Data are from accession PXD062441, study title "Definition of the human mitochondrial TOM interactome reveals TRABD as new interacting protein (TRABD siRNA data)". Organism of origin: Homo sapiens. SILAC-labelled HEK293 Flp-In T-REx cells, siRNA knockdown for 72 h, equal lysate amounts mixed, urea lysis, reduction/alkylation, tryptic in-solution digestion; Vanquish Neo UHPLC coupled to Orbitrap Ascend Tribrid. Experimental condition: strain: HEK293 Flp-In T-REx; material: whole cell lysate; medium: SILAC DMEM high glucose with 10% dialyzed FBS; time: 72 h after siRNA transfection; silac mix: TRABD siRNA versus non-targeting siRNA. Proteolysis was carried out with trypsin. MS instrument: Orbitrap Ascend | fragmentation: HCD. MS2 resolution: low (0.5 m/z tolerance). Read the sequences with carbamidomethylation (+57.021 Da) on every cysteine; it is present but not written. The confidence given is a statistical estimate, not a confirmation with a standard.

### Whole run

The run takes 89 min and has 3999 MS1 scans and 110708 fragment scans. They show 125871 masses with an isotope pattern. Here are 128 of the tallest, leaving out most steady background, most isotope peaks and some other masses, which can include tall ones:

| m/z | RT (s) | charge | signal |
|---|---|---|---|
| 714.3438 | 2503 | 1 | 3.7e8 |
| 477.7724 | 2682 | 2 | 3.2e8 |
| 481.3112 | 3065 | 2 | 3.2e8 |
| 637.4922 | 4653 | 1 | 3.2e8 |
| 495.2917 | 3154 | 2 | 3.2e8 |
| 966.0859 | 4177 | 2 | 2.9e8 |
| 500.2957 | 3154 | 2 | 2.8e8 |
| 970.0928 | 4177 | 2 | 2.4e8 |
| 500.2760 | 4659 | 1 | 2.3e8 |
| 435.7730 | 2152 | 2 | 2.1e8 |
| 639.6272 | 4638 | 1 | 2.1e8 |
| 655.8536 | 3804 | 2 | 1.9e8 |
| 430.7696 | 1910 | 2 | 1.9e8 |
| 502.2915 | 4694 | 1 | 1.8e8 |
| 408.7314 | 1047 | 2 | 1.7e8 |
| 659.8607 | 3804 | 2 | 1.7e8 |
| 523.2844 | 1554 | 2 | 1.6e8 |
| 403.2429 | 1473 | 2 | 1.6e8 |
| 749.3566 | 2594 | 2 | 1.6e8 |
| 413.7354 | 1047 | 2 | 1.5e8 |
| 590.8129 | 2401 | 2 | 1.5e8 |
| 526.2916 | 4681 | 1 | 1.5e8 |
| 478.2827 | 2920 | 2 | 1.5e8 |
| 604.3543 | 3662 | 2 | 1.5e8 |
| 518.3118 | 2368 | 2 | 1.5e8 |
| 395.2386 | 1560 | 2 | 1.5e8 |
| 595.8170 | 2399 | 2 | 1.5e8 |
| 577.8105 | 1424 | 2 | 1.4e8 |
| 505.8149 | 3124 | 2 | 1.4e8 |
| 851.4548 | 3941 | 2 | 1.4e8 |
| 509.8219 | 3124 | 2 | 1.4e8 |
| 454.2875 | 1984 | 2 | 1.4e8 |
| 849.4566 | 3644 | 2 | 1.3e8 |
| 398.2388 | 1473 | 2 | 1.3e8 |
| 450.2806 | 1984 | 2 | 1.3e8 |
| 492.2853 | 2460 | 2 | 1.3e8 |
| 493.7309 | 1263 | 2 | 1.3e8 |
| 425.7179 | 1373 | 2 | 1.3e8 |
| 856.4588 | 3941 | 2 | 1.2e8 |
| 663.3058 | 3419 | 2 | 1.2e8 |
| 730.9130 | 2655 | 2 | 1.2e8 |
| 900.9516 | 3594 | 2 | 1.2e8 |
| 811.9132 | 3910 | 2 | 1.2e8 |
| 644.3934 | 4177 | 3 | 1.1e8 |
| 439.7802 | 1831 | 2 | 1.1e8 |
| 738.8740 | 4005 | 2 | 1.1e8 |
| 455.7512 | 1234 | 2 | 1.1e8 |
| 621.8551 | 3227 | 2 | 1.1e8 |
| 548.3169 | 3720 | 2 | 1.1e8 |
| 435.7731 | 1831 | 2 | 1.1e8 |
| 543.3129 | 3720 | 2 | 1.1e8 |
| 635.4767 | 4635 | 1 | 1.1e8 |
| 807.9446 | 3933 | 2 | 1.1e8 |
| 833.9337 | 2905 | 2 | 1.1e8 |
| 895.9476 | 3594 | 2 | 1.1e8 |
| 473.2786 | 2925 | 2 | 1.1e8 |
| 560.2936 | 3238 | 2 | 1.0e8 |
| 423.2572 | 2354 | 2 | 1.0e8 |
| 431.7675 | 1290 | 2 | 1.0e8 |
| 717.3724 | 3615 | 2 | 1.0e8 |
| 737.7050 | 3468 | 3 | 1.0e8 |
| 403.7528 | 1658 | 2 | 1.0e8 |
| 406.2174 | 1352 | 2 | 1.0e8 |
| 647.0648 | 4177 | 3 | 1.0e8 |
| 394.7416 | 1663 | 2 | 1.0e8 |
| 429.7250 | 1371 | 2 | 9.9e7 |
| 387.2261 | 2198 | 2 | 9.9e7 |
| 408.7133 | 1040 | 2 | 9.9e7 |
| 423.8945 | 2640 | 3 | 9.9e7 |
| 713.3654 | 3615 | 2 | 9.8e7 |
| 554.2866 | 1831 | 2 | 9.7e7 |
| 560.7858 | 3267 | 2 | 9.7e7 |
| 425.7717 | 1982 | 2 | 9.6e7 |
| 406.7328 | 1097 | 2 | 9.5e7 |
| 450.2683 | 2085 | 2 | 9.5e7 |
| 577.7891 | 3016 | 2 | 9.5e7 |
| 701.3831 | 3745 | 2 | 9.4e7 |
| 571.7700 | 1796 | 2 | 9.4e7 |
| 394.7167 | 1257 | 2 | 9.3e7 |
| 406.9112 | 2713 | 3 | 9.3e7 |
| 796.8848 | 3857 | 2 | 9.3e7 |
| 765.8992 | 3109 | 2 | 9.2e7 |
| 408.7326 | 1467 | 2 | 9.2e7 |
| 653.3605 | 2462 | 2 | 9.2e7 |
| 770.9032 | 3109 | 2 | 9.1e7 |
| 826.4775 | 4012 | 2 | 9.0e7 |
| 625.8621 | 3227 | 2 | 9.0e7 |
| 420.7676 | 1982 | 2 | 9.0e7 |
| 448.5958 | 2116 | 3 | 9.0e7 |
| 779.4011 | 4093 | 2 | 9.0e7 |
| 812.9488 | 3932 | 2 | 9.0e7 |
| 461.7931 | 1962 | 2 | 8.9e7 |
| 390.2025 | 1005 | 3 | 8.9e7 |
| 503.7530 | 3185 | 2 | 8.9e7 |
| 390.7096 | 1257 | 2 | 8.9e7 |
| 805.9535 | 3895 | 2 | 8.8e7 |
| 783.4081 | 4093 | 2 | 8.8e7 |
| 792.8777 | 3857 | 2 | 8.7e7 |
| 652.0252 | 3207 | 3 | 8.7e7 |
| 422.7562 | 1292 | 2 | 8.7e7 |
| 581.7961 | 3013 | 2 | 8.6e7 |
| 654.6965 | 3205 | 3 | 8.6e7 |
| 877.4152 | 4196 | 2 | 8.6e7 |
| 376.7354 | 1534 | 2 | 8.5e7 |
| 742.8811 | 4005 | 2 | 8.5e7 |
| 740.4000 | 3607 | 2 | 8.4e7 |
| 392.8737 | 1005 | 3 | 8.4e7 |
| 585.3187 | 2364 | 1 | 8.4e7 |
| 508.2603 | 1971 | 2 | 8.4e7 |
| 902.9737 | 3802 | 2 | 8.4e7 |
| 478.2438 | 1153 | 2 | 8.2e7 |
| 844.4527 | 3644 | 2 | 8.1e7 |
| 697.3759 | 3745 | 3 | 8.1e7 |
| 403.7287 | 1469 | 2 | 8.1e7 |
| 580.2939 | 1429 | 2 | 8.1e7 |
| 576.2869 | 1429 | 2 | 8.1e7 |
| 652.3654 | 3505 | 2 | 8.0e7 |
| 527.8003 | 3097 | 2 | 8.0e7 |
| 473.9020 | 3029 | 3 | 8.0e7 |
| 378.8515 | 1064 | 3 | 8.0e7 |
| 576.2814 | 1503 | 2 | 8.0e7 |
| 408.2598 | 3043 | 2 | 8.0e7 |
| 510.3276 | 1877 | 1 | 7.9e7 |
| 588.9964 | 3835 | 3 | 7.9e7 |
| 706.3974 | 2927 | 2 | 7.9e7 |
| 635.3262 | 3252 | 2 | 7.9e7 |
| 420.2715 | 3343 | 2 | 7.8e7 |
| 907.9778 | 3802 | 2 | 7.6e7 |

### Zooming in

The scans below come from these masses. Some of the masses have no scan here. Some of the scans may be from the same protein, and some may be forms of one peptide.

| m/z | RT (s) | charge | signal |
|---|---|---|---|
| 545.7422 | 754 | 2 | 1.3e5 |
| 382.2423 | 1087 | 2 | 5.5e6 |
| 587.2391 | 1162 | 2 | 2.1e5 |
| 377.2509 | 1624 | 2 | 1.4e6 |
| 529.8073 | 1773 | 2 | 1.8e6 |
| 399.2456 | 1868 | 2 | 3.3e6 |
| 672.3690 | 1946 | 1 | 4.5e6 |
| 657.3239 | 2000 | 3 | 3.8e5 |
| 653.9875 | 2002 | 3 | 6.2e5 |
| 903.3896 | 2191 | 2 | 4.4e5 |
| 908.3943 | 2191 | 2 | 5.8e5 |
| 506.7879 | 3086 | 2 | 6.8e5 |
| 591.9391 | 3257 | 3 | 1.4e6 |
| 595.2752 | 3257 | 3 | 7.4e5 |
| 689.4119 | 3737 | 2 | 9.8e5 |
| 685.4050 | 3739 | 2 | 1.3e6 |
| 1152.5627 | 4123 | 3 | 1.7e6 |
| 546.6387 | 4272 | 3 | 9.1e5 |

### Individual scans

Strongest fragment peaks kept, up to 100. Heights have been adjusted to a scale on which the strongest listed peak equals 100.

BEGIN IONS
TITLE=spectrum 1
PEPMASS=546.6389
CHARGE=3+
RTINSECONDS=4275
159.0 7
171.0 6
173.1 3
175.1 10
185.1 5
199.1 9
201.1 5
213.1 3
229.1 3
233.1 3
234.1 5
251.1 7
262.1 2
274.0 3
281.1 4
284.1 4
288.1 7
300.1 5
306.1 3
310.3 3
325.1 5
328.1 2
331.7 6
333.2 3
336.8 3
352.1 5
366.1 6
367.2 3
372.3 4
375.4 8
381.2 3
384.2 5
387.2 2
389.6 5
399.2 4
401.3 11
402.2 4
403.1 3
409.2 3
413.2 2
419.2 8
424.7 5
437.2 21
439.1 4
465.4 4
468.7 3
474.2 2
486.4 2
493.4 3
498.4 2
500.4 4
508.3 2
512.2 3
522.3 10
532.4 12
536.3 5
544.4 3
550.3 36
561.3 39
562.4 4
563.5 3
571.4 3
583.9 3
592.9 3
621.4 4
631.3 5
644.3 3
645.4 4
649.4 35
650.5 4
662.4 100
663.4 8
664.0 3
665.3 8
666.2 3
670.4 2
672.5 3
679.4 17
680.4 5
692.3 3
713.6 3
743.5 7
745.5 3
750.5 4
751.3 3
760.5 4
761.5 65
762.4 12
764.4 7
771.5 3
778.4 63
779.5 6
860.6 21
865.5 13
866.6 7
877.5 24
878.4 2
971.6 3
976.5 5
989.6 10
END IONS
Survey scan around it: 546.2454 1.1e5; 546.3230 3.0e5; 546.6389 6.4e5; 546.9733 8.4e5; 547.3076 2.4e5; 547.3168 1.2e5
Putative peptide: LHDAIVEVVTCLLR
Match probability: 99%
Could also be: n/a
Source protein: Dynamin-1-like protein (DNM1L, O00429)
Fragment assignments: y1+ (175.1), b2-H2O+ (233.1), b2+ (251.1), y2+ (288.1), y3+ (401.3), y3+ isotope (402.2), b4-H2O+ (419.2), b4+ (437.2), a5+ (522.3), b5-H2O+ (532.4), b5+ (550.3), y4+ (561.3), y4+ isotope (562.4), b6+ (649.4), b6+ isotope (650.5), y5+ (662.4), y5+ isotope (663.4), y6-H2O+ (743.5), y6+ (761.5), y6+ isotope (762.4), b7+ (778.4), b7+ isotope (779.5), y7+ (860.6), b8+ (877.5), b8+ isotope (878.4), b9+ (976.5), y8+ (989.6)

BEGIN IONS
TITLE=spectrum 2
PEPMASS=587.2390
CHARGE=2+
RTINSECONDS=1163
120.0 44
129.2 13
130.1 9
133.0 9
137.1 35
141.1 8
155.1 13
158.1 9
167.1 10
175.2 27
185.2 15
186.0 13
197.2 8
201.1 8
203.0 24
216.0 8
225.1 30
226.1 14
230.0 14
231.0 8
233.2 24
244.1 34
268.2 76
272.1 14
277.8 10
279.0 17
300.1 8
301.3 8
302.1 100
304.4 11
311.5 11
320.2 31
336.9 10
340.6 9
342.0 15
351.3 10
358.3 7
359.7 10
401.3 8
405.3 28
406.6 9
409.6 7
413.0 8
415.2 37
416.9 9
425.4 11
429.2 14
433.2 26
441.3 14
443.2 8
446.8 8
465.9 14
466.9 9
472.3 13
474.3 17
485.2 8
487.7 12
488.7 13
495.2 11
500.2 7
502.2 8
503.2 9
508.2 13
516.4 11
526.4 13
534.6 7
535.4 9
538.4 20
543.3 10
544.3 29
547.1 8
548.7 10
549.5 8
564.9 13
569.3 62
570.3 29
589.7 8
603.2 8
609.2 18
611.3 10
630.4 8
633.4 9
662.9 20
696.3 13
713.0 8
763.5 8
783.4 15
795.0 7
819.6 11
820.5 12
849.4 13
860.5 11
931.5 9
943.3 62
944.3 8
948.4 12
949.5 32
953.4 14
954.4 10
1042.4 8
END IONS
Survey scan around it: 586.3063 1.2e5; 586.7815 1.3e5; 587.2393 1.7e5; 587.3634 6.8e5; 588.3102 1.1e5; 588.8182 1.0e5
Putative peptide: MVCSSTCYR[Label:13C(6)15N(4)]
Match probability: 90%
Could also be: n/a
Source protein: Serine--tRNA ligase, mitochondrial (SARS2, Q9NP81)
Fragment assignments: y1-H2O+ (167.1), y1+ (185.2), a2+ (203.0), y7++ (472.3), y3+ (508.2), b5-H2O+ (547.1), y4+ (609.2), y5+ (696.3), y6+ (783.4), y7+ (943.3), y7+ isotope (944.3), y8+ (1042.4)

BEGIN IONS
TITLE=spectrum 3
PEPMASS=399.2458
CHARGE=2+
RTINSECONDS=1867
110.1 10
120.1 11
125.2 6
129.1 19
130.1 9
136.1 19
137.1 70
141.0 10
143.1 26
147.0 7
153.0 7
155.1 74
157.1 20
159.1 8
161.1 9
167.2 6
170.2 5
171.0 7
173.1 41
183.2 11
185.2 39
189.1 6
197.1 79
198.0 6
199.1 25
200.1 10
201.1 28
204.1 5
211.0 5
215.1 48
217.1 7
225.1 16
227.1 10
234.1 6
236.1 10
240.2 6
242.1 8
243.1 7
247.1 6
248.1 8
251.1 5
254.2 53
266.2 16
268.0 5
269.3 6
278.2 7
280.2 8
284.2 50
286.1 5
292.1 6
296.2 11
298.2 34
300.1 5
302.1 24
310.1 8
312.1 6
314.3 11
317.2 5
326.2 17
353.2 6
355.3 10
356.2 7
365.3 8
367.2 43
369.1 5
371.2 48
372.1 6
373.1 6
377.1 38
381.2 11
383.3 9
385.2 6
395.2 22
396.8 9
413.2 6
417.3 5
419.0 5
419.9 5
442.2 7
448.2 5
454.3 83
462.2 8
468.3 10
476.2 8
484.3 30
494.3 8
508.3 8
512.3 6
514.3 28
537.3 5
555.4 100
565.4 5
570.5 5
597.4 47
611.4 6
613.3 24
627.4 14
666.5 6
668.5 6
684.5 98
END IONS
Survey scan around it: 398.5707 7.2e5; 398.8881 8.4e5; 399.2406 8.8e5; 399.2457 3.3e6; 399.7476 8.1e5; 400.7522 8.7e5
Putative peptide: ISLISEK[Label:13C(6)15N(2)]
Match probability: 30%
Could also be: LSLLSEK[Label:13C(6)15N(2)], 30%; ISLLSEK[Label:13C(6)15N(2)], 30%
The sequence fits with Ile and with Leu.
Source protein: Isoform 4 of Inhibitor of nuclear factor kappa-B kinase-interacting protein (IKBIP, Q70UQ0-4) (or a close relative)
Fragment assignments (best match): y1-H2O+ (137.1), y1+ (155.1), a2+ (173.1), b2-H2O+ (183.2), b2+ (201.1), y2-H2O+ (266.2), y2+ (284.2), b3-H2O+ (296.2), b3+ (314.3), y3-H2O+ (353.2), y3+ (371.2), y3+ isotope (372.1), y4+ (484.3), b5+ (514.3), y5+ (597.4), y6-H2O+ (666.5), y6+ (684.5)

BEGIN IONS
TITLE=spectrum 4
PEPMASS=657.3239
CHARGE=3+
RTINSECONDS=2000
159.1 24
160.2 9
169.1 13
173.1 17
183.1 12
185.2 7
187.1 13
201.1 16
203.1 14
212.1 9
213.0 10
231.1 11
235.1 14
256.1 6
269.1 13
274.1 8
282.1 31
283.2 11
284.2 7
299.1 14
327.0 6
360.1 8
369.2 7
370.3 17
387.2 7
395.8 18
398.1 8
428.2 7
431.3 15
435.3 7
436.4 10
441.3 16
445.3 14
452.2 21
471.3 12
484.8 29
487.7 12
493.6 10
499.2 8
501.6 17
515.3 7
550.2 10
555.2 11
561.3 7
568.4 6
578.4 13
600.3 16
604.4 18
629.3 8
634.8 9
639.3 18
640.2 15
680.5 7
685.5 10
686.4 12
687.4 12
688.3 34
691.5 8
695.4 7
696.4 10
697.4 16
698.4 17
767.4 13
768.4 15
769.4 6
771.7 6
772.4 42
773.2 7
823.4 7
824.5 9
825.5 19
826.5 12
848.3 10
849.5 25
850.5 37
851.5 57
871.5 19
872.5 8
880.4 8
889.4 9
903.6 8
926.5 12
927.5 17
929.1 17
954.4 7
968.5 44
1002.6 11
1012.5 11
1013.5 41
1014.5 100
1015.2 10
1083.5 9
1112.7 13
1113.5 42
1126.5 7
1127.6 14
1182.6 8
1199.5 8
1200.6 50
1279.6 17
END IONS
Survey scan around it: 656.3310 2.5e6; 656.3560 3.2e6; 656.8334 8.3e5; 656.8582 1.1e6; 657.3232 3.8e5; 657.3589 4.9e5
Putative peptide: LPNQTHPDVPVGDESQAR[Label:13C(6)15N(4)]
Match probability: 99%
Could also be: n/a
Source protein: Serine--tRNA ligase, mitochondrial (SARS2, Q9NP81)
Fragment assignments: a2+ (183.1), y1+ (185.2), y2+ (256.1), b4-H2O+ (435.3), y8++ or b4-NH3+ (436.4), b8++ (452.2), y4+ (471.3), y9++ (484.8), b9++ (501.6), b10++ (550.2), y5+ (600.3), b6+ (691.5), y6-H2O+ (697.4), y6-NH3+ (698.4), y7+ (772.4), y7+ isotope (773.2), y15++ (823.4), y8+ (871.5), y8+ isotope (872.5), y16++ (880.4), b8+ (903.6), y17++ (929.1), y9+ (968.5), b9+ (1002.6), y11+ (1182.6), y12+ (1279.6)

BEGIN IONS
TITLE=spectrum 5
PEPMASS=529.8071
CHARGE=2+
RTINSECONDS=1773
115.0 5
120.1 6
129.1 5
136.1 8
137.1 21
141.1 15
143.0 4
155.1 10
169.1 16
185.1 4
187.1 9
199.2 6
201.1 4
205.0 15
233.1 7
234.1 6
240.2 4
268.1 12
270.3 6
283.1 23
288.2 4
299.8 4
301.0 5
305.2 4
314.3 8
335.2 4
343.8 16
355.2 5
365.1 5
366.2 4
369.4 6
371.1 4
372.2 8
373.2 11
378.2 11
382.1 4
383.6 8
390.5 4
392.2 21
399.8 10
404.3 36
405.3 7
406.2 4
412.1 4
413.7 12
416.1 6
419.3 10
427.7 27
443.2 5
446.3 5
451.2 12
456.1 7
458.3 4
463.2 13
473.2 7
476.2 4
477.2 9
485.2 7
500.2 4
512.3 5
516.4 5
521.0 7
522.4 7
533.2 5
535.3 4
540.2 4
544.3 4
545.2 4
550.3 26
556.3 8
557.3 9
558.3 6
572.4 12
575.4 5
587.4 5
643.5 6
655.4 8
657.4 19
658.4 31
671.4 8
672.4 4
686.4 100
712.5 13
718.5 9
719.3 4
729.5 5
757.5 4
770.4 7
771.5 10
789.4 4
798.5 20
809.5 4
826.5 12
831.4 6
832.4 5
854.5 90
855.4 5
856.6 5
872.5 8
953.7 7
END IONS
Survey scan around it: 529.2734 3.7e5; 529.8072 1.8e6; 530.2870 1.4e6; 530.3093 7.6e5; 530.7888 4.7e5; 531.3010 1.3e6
Putative peptide: K[Label:13C(6)15N(2)]PGLPGQPAVS
Match probability: 99%
Could also be: n/a
Source protein: Serine--tRNA ligase, mitochondrial (SARS2, Q9NP81)
Fragment assignments: y2-H2O+ (187.1), y2+ (205.0), b7++ (343.8), y4-H2O+ (355.2), y4+ (373.2), b4+ (404.3), b4+ isotope (405.3), b9++ (427.7), y7+ (655.4), a7+ (658.4), b7+ (686.4), a9+ (826.5), b9+ (854.5), b9+ isotope (855.4), b10+ (953.7)

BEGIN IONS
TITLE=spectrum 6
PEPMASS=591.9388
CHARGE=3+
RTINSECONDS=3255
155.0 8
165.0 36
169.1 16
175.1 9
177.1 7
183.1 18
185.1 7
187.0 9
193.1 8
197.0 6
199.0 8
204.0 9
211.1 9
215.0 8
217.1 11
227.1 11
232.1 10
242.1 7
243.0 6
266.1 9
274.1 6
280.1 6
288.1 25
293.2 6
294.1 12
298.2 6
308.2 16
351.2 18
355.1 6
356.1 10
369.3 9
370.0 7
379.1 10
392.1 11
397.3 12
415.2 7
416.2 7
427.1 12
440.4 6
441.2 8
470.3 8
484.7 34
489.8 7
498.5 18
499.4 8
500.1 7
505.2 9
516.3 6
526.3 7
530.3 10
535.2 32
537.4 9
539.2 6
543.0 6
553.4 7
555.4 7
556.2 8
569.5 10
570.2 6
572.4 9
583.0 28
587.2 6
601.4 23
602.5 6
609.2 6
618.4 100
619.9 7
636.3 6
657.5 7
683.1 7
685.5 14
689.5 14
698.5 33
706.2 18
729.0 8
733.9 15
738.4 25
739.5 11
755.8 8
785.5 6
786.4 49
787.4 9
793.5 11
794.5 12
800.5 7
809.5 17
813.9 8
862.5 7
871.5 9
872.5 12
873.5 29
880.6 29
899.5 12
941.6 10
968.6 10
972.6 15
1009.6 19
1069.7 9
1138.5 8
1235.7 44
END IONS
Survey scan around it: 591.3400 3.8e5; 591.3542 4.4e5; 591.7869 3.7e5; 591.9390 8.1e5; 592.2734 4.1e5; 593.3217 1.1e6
Putative peptide: FCACPEEAAHALELR
Match probability: 99%
Could also be: n/a
Source protein: Serine--tRNA ligase, mitochondrial (SARS2, Q9NP81)
Fragment assignments: y1+ (175.1), a2+ (280.1), b2+ (308.2), a3+ (351.2), b3+ (379.1), y9++ (505.2), y4+ (530.3), b4+ (539.2), b10++ (587.2), y5+ (601.4), y5+ isotope (602.5), y11++ (618.4), b5+ (636.3), y12++ (698.5), y13++ (733.9), y6+ (738.4), y6+ isotope (739.5), b14++ (800.5), y7+ (809.5), y14++ (813.9), y8-H2O+ (862.5), y8+ (880.6), y9+ (1009.6), y10+ (1138.5), y11+ (1235.7)

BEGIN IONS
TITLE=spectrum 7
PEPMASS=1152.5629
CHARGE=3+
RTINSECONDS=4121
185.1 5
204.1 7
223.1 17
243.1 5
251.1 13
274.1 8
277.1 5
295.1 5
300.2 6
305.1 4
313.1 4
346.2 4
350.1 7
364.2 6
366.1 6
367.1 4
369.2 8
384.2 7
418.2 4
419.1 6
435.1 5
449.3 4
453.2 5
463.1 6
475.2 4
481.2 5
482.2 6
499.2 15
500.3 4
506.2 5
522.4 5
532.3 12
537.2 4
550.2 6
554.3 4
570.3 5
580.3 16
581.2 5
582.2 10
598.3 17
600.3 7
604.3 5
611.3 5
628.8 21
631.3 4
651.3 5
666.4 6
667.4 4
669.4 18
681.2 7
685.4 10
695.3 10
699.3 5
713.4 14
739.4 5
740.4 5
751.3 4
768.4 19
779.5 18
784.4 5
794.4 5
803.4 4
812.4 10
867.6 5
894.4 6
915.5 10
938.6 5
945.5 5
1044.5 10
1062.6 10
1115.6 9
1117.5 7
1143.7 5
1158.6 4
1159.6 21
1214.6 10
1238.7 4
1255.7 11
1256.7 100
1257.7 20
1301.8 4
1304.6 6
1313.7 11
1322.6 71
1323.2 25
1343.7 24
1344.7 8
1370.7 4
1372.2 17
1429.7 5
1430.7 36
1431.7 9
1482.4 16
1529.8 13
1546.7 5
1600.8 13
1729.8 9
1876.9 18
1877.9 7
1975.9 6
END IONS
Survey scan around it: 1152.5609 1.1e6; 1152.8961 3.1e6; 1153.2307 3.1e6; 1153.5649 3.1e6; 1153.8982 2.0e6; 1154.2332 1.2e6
Putative peptide: SYIEGYVPSQADVAVFEAVSSPPPADLCHALR[Label:13C(6)15N(4)]
Match probability: 99%
Could also be: n/a
Source protein: Elongation factor 1-beta (EEF1B2, P24534)
Fragment assignments: y1+ (185.1), a2+ (223.1), b2+ (251.1), b3-H2O+ (346.2), b3+ (364.2), y3+ (369.2), b4-H2O+ (475.2), y4+ (506.2), b5+ (550.2), y10++ (580.3), b11++ (598.3), y11++ (628.8), y5+ (666.4), a6+ (685.4), b6-H2O+ (695.3), b6+ (713.4), y6+ (779.5), a7+ (784.4), b7-H2O+ (794.4), b7+ (812.4), y7+ (894.4), y26+++ (915.5), y9-H2O+ (1044.5), y9+ (1062.6), y10+ (1159.6), y11-H2O+ (1238.7), y11+ (1256.7), y11+ isotope (1257.7), y25-H2O++ (1313.7), y25++ (1322.6), y12+ (1343.7), y12+ isotope (1344.7), y26++ (1372.2), y13+ (1430.7), y13+ isotope (1431.7), y28++ (1482.4), y14+ (1529.8), y15+ (1600.8), y16+ (1729.8), y17+ (1876.9), y17+ isotope (1877.9), y18+ (1975.9)

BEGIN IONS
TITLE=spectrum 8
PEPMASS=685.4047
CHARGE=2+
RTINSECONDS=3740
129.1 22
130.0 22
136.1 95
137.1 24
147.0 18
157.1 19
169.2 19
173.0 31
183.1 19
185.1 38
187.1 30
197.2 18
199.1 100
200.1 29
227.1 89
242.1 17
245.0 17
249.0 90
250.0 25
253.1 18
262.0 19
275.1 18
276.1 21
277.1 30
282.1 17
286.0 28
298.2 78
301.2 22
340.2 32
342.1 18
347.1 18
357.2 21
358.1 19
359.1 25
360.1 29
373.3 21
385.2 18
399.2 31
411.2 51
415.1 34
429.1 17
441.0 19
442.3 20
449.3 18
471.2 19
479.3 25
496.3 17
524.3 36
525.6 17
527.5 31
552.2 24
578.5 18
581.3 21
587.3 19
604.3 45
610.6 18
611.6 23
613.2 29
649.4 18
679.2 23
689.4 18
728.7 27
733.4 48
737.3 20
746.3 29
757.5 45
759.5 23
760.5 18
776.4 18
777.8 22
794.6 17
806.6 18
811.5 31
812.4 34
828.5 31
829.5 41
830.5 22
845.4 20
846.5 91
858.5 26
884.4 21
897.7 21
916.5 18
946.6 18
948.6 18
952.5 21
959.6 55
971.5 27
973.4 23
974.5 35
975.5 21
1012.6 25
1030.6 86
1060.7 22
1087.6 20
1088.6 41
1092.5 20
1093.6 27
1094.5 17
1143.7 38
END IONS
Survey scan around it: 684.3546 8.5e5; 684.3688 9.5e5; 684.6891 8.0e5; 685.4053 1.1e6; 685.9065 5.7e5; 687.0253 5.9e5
Putative peptide: LLIALLESNQQK
Match probability: 99%
Could also be: n/a
Source protein: Serine--tRNA ligase, mitochondrial (SARS2, Q9NP81)
Fragment assignments: y1-H2O+ (129.1), y1+ (147.0), a2+ (199.1), b2+ (227.1), y2+ (275.1), b3+ (340.2), y3-H2O+ (385.2), b4+ (411.2), b5+ (524.3), y5-NH3+ (587.3), y5+ (604.3), y6+ (733.4), y7+ (846.5), y8+ (959.6), y9-H2O+ (1012.6), y9+ (1030.6), y10+ (1143.7)

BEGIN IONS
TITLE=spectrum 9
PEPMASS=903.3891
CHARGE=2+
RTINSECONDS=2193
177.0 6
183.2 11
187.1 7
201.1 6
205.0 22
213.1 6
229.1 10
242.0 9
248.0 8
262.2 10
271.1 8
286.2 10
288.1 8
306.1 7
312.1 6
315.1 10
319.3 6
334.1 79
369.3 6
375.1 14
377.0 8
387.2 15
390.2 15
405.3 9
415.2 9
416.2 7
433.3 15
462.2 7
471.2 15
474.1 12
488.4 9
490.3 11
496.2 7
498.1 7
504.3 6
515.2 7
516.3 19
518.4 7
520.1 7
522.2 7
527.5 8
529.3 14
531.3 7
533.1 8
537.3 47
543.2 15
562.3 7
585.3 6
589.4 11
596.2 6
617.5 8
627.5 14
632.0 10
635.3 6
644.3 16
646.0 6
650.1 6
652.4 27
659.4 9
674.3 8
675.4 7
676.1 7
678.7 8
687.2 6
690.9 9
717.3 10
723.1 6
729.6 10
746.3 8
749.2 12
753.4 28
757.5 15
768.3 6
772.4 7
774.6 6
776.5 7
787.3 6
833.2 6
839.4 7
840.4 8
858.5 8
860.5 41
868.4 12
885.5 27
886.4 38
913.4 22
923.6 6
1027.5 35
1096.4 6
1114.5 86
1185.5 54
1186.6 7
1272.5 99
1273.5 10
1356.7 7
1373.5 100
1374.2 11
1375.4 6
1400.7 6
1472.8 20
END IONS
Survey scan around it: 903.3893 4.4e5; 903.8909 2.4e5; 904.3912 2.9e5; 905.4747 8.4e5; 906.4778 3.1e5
Putative peptide: FGEVTSASNCTDFQSR
Match probability: 99%
Could also be: n/a
Source protein: Serine--tRNA ligase, mitochondrial (SARS2, Q9NP81)
Fragment assignments: a2+ (177.0), b2-H2O+ (187.1), b2+ (205.0), y2+ (262.2), a3+ (306.1), b3+ (334.1), y3+ (390.2), a4+ (405.3), b4-H2O+ (415.2), b4+ (433.3), b5-H2O+ (516.3), y4+ (537.3), y5-NH3+ (635.3), y5+ (652.4), b7-H2O+ (674.3), y6+ (753.4), y7+ (913.4), y8+ (1027.5), y9-H2O+ (1096.4), y9+ (1114.5), y10+ (1185.5), y10+ isotope (1186.6), y11+ (1272.5), y11+ isotope (1273.5), y12+ (1373.5), y13+ (1472.8)

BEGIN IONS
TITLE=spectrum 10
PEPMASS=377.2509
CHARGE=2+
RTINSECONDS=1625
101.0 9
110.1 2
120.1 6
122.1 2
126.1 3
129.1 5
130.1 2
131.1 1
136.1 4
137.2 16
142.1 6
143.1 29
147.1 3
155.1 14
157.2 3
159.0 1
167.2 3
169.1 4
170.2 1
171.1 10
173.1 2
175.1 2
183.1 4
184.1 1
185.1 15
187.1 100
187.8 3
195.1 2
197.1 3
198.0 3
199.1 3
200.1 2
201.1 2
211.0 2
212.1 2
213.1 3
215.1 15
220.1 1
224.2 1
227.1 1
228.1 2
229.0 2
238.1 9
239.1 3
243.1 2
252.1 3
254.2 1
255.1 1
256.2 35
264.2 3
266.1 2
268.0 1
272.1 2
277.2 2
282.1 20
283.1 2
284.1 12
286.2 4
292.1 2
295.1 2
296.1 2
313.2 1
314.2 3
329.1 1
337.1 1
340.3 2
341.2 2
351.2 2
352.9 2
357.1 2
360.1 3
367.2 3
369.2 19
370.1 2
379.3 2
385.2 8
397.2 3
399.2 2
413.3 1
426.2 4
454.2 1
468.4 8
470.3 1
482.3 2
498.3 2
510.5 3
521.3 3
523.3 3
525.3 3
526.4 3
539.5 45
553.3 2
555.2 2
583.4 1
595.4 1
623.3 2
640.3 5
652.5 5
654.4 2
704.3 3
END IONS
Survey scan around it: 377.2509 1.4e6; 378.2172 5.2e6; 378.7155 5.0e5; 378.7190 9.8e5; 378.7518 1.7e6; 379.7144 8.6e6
Putative peptide: TLAVITK[Label:13C(6)15N(2)]
Match probability: 99%
Could also be: n/a
Source protein: Dynamin-1-like protein (DNM1L, O00429)
Fragment assignments: y1-H2O+ (137.2), y1+ (155.1), a2+ (187.1), b2-H2O+ (197.1), b2+ (215.1), y2-H2O+ (238.1), y2+ (256.2), b3+ (286.2), b4-H2O+ (367.2), y3+ (369.2), y3+ isotope (370.1), b4+ (385.2), y4+ (468.4), y5-H2O+ (521.3), y5+ (539.5), y6+ (652.5)

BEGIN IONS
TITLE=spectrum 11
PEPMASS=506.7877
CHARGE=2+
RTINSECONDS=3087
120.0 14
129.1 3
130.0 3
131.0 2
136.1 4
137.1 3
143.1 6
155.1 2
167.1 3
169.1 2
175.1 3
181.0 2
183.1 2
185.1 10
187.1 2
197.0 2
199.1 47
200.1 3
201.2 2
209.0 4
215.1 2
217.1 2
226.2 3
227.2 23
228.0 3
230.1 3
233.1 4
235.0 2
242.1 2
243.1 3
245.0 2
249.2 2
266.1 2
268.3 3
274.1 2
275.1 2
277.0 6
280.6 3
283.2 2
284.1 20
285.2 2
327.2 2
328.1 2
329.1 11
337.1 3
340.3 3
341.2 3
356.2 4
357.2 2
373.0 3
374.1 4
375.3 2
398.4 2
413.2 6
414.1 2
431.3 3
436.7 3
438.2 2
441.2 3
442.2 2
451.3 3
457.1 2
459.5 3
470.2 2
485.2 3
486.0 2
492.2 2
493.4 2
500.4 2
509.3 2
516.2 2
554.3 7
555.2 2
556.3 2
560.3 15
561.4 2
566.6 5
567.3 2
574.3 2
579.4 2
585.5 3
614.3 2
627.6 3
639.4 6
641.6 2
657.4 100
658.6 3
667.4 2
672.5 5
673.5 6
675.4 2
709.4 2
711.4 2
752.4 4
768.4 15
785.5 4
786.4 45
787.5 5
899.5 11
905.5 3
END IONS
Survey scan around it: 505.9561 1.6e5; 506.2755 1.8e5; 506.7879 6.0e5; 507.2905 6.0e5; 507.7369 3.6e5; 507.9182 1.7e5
Putative peptide: LLEPFEVR[Label:13C(6)15N(4)]
Match probability: 99%
Could also be: n/a
Source protein: Protein THEM6 (THEM6, Q8WUY1)
Fragment assignments: immonium F (120.0), y1+ (185.1), a2+ (199.1), b2+ (227.2), y2+ (284.1), y5++ (329.1), b3+ (356.2), y3+ (413.2), y3+ isotope (414.1), y4+ (560.3), y4+ isotope (561.4), y5-H2O+ (639.4), y5+ (657.4), y5+ isotope (658.6), b6-H2O+ (711.4), y6-H2O+ (768.4), y6+ (786.4), y6+ isotope (787.5), y7+ (899.5)

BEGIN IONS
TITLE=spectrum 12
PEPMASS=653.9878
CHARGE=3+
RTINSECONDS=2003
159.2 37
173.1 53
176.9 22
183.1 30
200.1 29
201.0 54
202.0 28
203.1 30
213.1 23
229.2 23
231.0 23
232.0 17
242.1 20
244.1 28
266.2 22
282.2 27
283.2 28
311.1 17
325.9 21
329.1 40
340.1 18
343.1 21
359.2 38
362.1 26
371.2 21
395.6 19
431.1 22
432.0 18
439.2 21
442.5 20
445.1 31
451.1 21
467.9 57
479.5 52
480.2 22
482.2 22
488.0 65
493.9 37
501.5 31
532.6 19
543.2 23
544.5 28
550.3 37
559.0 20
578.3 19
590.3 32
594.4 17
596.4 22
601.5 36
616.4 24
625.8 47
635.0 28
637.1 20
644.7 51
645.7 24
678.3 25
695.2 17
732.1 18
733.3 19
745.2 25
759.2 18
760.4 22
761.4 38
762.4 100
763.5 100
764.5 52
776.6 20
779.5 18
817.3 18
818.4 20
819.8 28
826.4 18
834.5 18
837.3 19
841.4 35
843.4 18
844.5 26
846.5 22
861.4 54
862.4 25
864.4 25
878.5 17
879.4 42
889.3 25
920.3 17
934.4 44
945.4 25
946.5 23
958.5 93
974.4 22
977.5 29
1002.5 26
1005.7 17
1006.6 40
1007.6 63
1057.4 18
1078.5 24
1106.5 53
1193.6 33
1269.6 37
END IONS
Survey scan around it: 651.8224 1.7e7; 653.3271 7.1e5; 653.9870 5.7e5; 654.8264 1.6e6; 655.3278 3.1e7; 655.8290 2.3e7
Relative to scan 4, the neutral mass is about 10.01 Da lighter. Recurring here: that scan's b9+, b9++ and b10++. Shifted by that mass, divided by the ion's charge: scan 4's y5+ to 590.3, y7+ to 762.4, y8+ to 861.4, y9+ to 958.5, y9++ to 479.5.
Putative peptide: LPNQTHPDVPVGDESQAR
Match probability: 90%
Could also be: n/a
Source protein: Serine--tRNA ligase, mitochondrial (SARS2, Q9NP81)
Fragment assignments: a2+ (183.1), y9++ (479.5), b9++ (501.5), b10++ (550.3), y5+ (590.3), y7+ (762.4), y15++ (818.4), y8-H2O+ (843.4), y8+ (861.4), y8+ isotope (862.4), y9+ (958.5), b9+ (1002.5), y10+ (1057.4), y12+ (1269.6)

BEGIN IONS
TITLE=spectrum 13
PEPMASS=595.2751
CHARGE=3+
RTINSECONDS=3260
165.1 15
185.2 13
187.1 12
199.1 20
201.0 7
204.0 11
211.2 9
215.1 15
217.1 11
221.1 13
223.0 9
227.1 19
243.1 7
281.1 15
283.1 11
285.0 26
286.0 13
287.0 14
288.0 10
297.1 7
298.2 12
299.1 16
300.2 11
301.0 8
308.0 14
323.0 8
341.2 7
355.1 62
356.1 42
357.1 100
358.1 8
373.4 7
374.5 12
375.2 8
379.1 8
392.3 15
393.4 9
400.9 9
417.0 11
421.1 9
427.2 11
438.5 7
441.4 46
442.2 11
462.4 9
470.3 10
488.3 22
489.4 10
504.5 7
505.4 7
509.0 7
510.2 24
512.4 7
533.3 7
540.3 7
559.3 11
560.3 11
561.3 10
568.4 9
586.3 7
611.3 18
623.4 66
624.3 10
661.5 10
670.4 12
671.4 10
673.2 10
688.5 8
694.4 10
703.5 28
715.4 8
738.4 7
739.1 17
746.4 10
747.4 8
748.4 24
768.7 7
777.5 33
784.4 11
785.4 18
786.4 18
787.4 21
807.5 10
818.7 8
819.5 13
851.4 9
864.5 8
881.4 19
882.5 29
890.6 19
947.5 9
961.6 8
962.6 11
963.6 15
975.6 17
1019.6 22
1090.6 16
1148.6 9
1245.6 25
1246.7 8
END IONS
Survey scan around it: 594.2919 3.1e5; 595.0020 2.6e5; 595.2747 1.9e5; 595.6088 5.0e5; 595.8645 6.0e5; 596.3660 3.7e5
Relative to scan 6, this peptide measures about 10.01 Da heavier. Shared peaks include scan 6's b2+ and b3+. Shifted by that mass: that scan's y1+ to 185.2, y4+ to 540.3, y5+ to 611.3, y6+ to 748.4, y7+ to 819.5.
Putative peptide: FCACPEEAAHALELR[Label:13C(6)15N(4)]
Match probability: 99%
Could also be: n/a
Source protein: Serine--tRNA ligase, mitochondrial (SARS2, Q9NP81)
Fragment assignments: y1+ (185.2), y2+ (298.2), b2+ (308.0), b3+ (379.1), y3+ (427.2), y4+ (540.3), y5+ (611.3), y11++ (623.4), b12-H2O++ (670.4), y12++ (703.5), y13++ (739.1), y6+ (748.4), y7+ (819.5), y8+ (890.6), y9+ (1019.6), y10+ (1148.6)

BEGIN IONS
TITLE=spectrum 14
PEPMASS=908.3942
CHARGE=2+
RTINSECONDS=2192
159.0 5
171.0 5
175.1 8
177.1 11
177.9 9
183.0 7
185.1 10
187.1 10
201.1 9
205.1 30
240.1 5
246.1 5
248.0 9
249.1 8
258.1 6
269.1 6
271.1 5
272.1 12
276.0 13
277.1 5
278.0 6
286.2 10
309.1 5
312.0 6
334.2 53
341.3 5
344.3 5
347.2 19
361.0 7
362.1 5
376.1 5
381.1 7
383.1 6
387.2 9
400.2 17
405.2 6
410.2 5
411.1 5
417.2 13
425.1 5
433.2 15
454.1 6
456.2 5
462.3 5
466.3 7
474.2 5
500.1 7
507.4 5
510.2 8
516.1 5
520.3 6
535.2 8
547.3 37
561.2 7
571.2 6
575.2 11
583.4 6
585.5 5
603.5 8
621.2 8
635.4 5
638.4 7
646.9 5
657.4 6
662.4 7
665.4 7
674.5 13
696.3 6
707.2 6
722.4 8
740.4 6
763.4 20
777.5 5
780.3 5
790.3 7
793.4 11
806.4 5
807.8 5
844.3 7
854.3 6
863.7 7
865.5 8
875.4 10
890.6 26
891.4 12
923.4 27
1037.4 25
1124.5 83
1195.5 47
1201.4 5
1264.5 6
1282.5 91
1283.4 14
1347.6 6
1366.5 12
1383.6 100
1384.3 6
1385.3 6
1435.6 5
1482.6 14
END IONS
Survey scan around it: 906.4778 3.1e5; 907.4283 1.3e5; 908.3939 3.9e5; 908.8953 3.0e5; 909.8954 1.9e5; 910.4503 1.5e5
Relative to scan 9, this peptide measures about 10.01 Da heavier. Shared peaks include scan 9's b2+, b3+ and b4+. Shifted by that mass: that scan's y2+ to 272.1, y3+ to 400.2, y4+ to 547.3, y5+ to 662.4, y6+ to 763.4.
Putative peptide: FGEVTSASNCTDFQSR[Label:13C(6)15N(4)]
Match probability: 99%
Could also be: n/a
Source protein: Serine--tRNA ligase, mitochondrial (SARS2, Q9NP81)
Fragment assignments: a2+ (177.1), y1+ (185.1), b2-H2O+ (187.1), b2+ (205.1), y2+ (272.1), b3+ (334.2), y3-NH3+ (383.1), y3+ (400.2), a4+ (405.2), b4+ (433.2), y8-H2O++ (510.2), b5-H2O+ (516.1), y4+ (547.3), b6+ (621.2), y5+ (662.4), y6+ (763.4), y14++ (806.4), b9-H2O+ (875.4), y7+ (923.4), y8+ (1037.4), y9+ (1124.5), y10+ (1195.5), y11-H2O+ (1264.5), y11+ (1282.5), y11+ isotope (1283.4), y12-NH3+ (1366.5), y12+ (1383.6), y13+ (1482.6)

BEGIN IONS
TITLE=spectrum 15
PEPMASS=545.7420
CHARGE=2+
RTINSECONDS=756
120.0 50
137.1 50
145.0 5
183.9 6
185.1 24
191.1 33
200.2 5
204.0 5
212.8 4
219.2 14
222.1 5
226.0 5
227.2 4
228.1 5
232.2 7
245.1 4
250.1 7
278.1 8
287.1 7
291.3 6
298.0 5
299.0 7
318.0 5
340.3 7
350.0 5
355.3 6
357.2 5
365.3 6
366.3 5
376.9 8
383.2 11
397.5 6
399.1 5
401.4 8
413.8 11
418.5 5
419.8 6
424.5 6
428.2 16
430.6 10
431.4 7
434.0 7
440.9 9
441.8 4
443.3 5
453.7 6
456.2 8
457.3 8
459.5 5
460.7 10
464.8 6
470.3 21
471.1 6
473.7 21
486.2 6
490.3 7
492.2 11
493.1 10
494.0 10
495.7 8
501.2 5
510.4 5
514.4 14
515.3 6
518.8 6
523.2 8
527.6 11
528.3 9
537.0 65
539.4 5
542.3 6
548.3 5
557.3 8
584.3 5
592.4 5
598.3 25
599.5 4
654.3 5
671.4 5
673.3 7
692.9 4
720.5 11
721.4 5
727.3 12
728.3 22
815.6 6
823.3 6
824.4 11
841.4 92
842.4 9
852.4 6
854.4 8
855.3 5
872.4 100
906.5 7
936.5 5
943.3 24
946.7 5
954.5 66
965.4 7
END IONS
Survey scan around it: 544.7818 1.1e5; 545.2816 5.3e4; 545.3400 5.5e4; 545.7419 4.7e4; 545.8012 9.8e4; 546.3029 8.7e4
Putative peptide: FAGSGNEENR[Label:13C(6)15N(4)]
Match probability: 99%
Could also be: n/a
Source protein: NHL repeat-containing protein 2 (NHLRC2, Q8NBF2)
Fragment assignments: y1+ (185.1), a2+ (191.1), b2+ (219.2), y3+ (428.2), precursor-H2O++ (537.0), y4+ (557.3), y5+ (671.4), y6+ (728.3), y8-H2O+ (854.4), y8+ (872.4), b9+ (906.5), y9+ (943.3)

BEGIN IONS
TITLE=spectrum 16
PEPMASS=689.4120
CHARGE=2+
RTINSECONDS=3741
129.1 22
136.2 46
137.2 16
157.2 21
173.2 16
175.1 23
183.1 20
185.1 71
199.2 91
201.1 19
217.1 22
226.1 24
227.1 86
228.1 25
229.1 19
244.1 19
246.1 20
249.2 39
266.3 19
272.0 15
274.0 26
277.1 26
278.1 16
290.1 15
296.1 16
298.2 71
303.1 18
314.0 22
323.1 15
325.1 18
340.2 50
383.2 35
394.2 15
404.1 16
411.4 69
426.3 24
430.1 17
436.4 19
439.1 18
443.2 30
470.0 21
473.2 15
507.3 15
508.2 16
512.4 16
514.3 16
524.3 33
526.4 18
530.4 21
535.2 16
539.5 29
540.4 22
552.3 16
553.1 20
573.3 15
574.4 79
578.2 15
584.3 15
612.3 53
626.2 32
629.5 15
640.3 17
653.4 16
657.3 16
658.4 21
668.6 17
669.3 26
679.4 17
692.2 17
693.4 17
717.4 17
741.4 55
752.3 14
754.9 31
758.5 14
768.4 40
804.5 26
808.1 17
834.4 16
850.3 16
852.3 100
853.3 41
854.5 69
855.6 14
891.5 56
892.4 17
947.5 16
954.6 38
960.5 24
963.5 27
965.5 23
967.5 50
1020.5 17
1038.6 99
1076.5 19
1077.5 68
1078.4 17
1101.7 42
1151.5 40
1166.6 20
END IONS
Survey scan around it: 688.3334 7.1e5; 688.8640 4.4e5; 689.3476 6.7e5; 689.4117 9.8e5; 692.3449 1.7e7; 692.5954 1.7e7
Compared with scan 8, this peptide measures about 8.01 Da heavier. The peaks in common include that scan's b2+, b3+ and b5+. Moved by the same mass: scan 8's y5+ to 612.3, y6+ to 741.4, y7+ to 854.5, y8+ to 967.5, y9+ to 1038.6.
Putative peptide: LLIALLESNQQK[Label:13C(6)15N(2)]
Match probability: 99%
Could also be: n/a
Source protein: Serine--tRNA ligase, mitochondrial (SARS2, Q9NP81)
Fragment assignments: a2+ (199.2), b2+ (227.1), b3+ (340.2), y3-NH3+ or b4-NH3+ (394.2), b4+ or y3+ (411.4), b5+ (524.3), y5+ (612.3), y6+ (741.4), y7+ (854.5), y7+ isotope (855.6), y8+ (967.5), y9+ (1038.6), y10+ (1151.5)

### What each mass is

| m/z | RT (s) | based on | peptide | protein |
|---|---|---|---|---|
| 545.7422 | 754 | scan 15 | FAGSGNEENR[Label:13C(6)15N(4)] | NHLRC2 |
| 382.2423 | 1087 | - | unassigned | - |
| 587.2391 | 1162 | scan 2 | MVCSSTCYR[Label:13C(6)15N(4)] | SARS2 |
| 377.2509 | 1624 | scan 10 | TLAVITK[Label:13C(6)15N(2)] | DNM1L |
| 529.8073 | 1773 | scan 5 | K[Label:13C(6)15N(2)]PGLPGQPAVS | SARS2 |
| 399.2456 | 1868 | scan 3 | ISLISEK[Label:13C(6)15N(2)] (I or L uncertain) | IKBIP (or a close relative) |
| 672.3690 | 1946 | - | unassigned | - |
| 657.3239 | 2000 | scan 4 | LPNQTHPDVPVGDESQAR[Label:13C(6)15N(4)] | SARS2 |
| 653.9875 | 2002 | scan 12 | LPNQTHPDVPVGDESQAR | SARS2 |
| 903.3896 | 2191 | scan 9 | FGEVTSASNCTDFQSR | SARS2 |
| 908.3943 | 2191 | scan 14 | FGEVTSASNCTDFQSR[Label:13C(6)15N(4)] | SARS2 |
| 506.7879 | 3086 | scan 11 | LLEPFEVR[Label:13C(6)15N(4)] | THEM6 |
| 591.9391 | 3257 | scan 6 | FCACPEEAAHALELR | SARS2 |
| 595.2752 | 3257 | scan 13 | FCACPEEAAHALELR[Label:13C(6)15N(4)] | SARS2 |
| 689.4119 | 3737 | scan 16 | LLIALLESNQQK[Label:13C(6)15N(2)] | SARS2 |
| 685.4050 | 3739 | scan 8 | LLIALLESNQQK | SARS2 |
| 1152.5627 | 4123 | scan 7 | SYIEGYVPSQADVAVFEAVSSPPPADLCHALR[Label:13C(6)15N(4)] | EEF1B2 |
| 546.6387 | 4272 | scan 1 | LHDAIVEVVTCLLR | DNM1L |

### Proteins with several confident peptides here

- Scans 1 and 10: 2 peptides of Dynamin-1-like protein (DNM1L, O00429). These scans cover residues 210-216 and 460-473 of its 736 residues.
- Scans 2, 4, 5, 6, 8, 9, 12, 13, 14 and 16: 6 peptides of Serine--tRNA ligase, mitochondrial (SARS2, Q9NP81). These scans cover residues 63-77, 170-187, 322-330, 416-431, 460-471 and 508-518 of its 518 residues.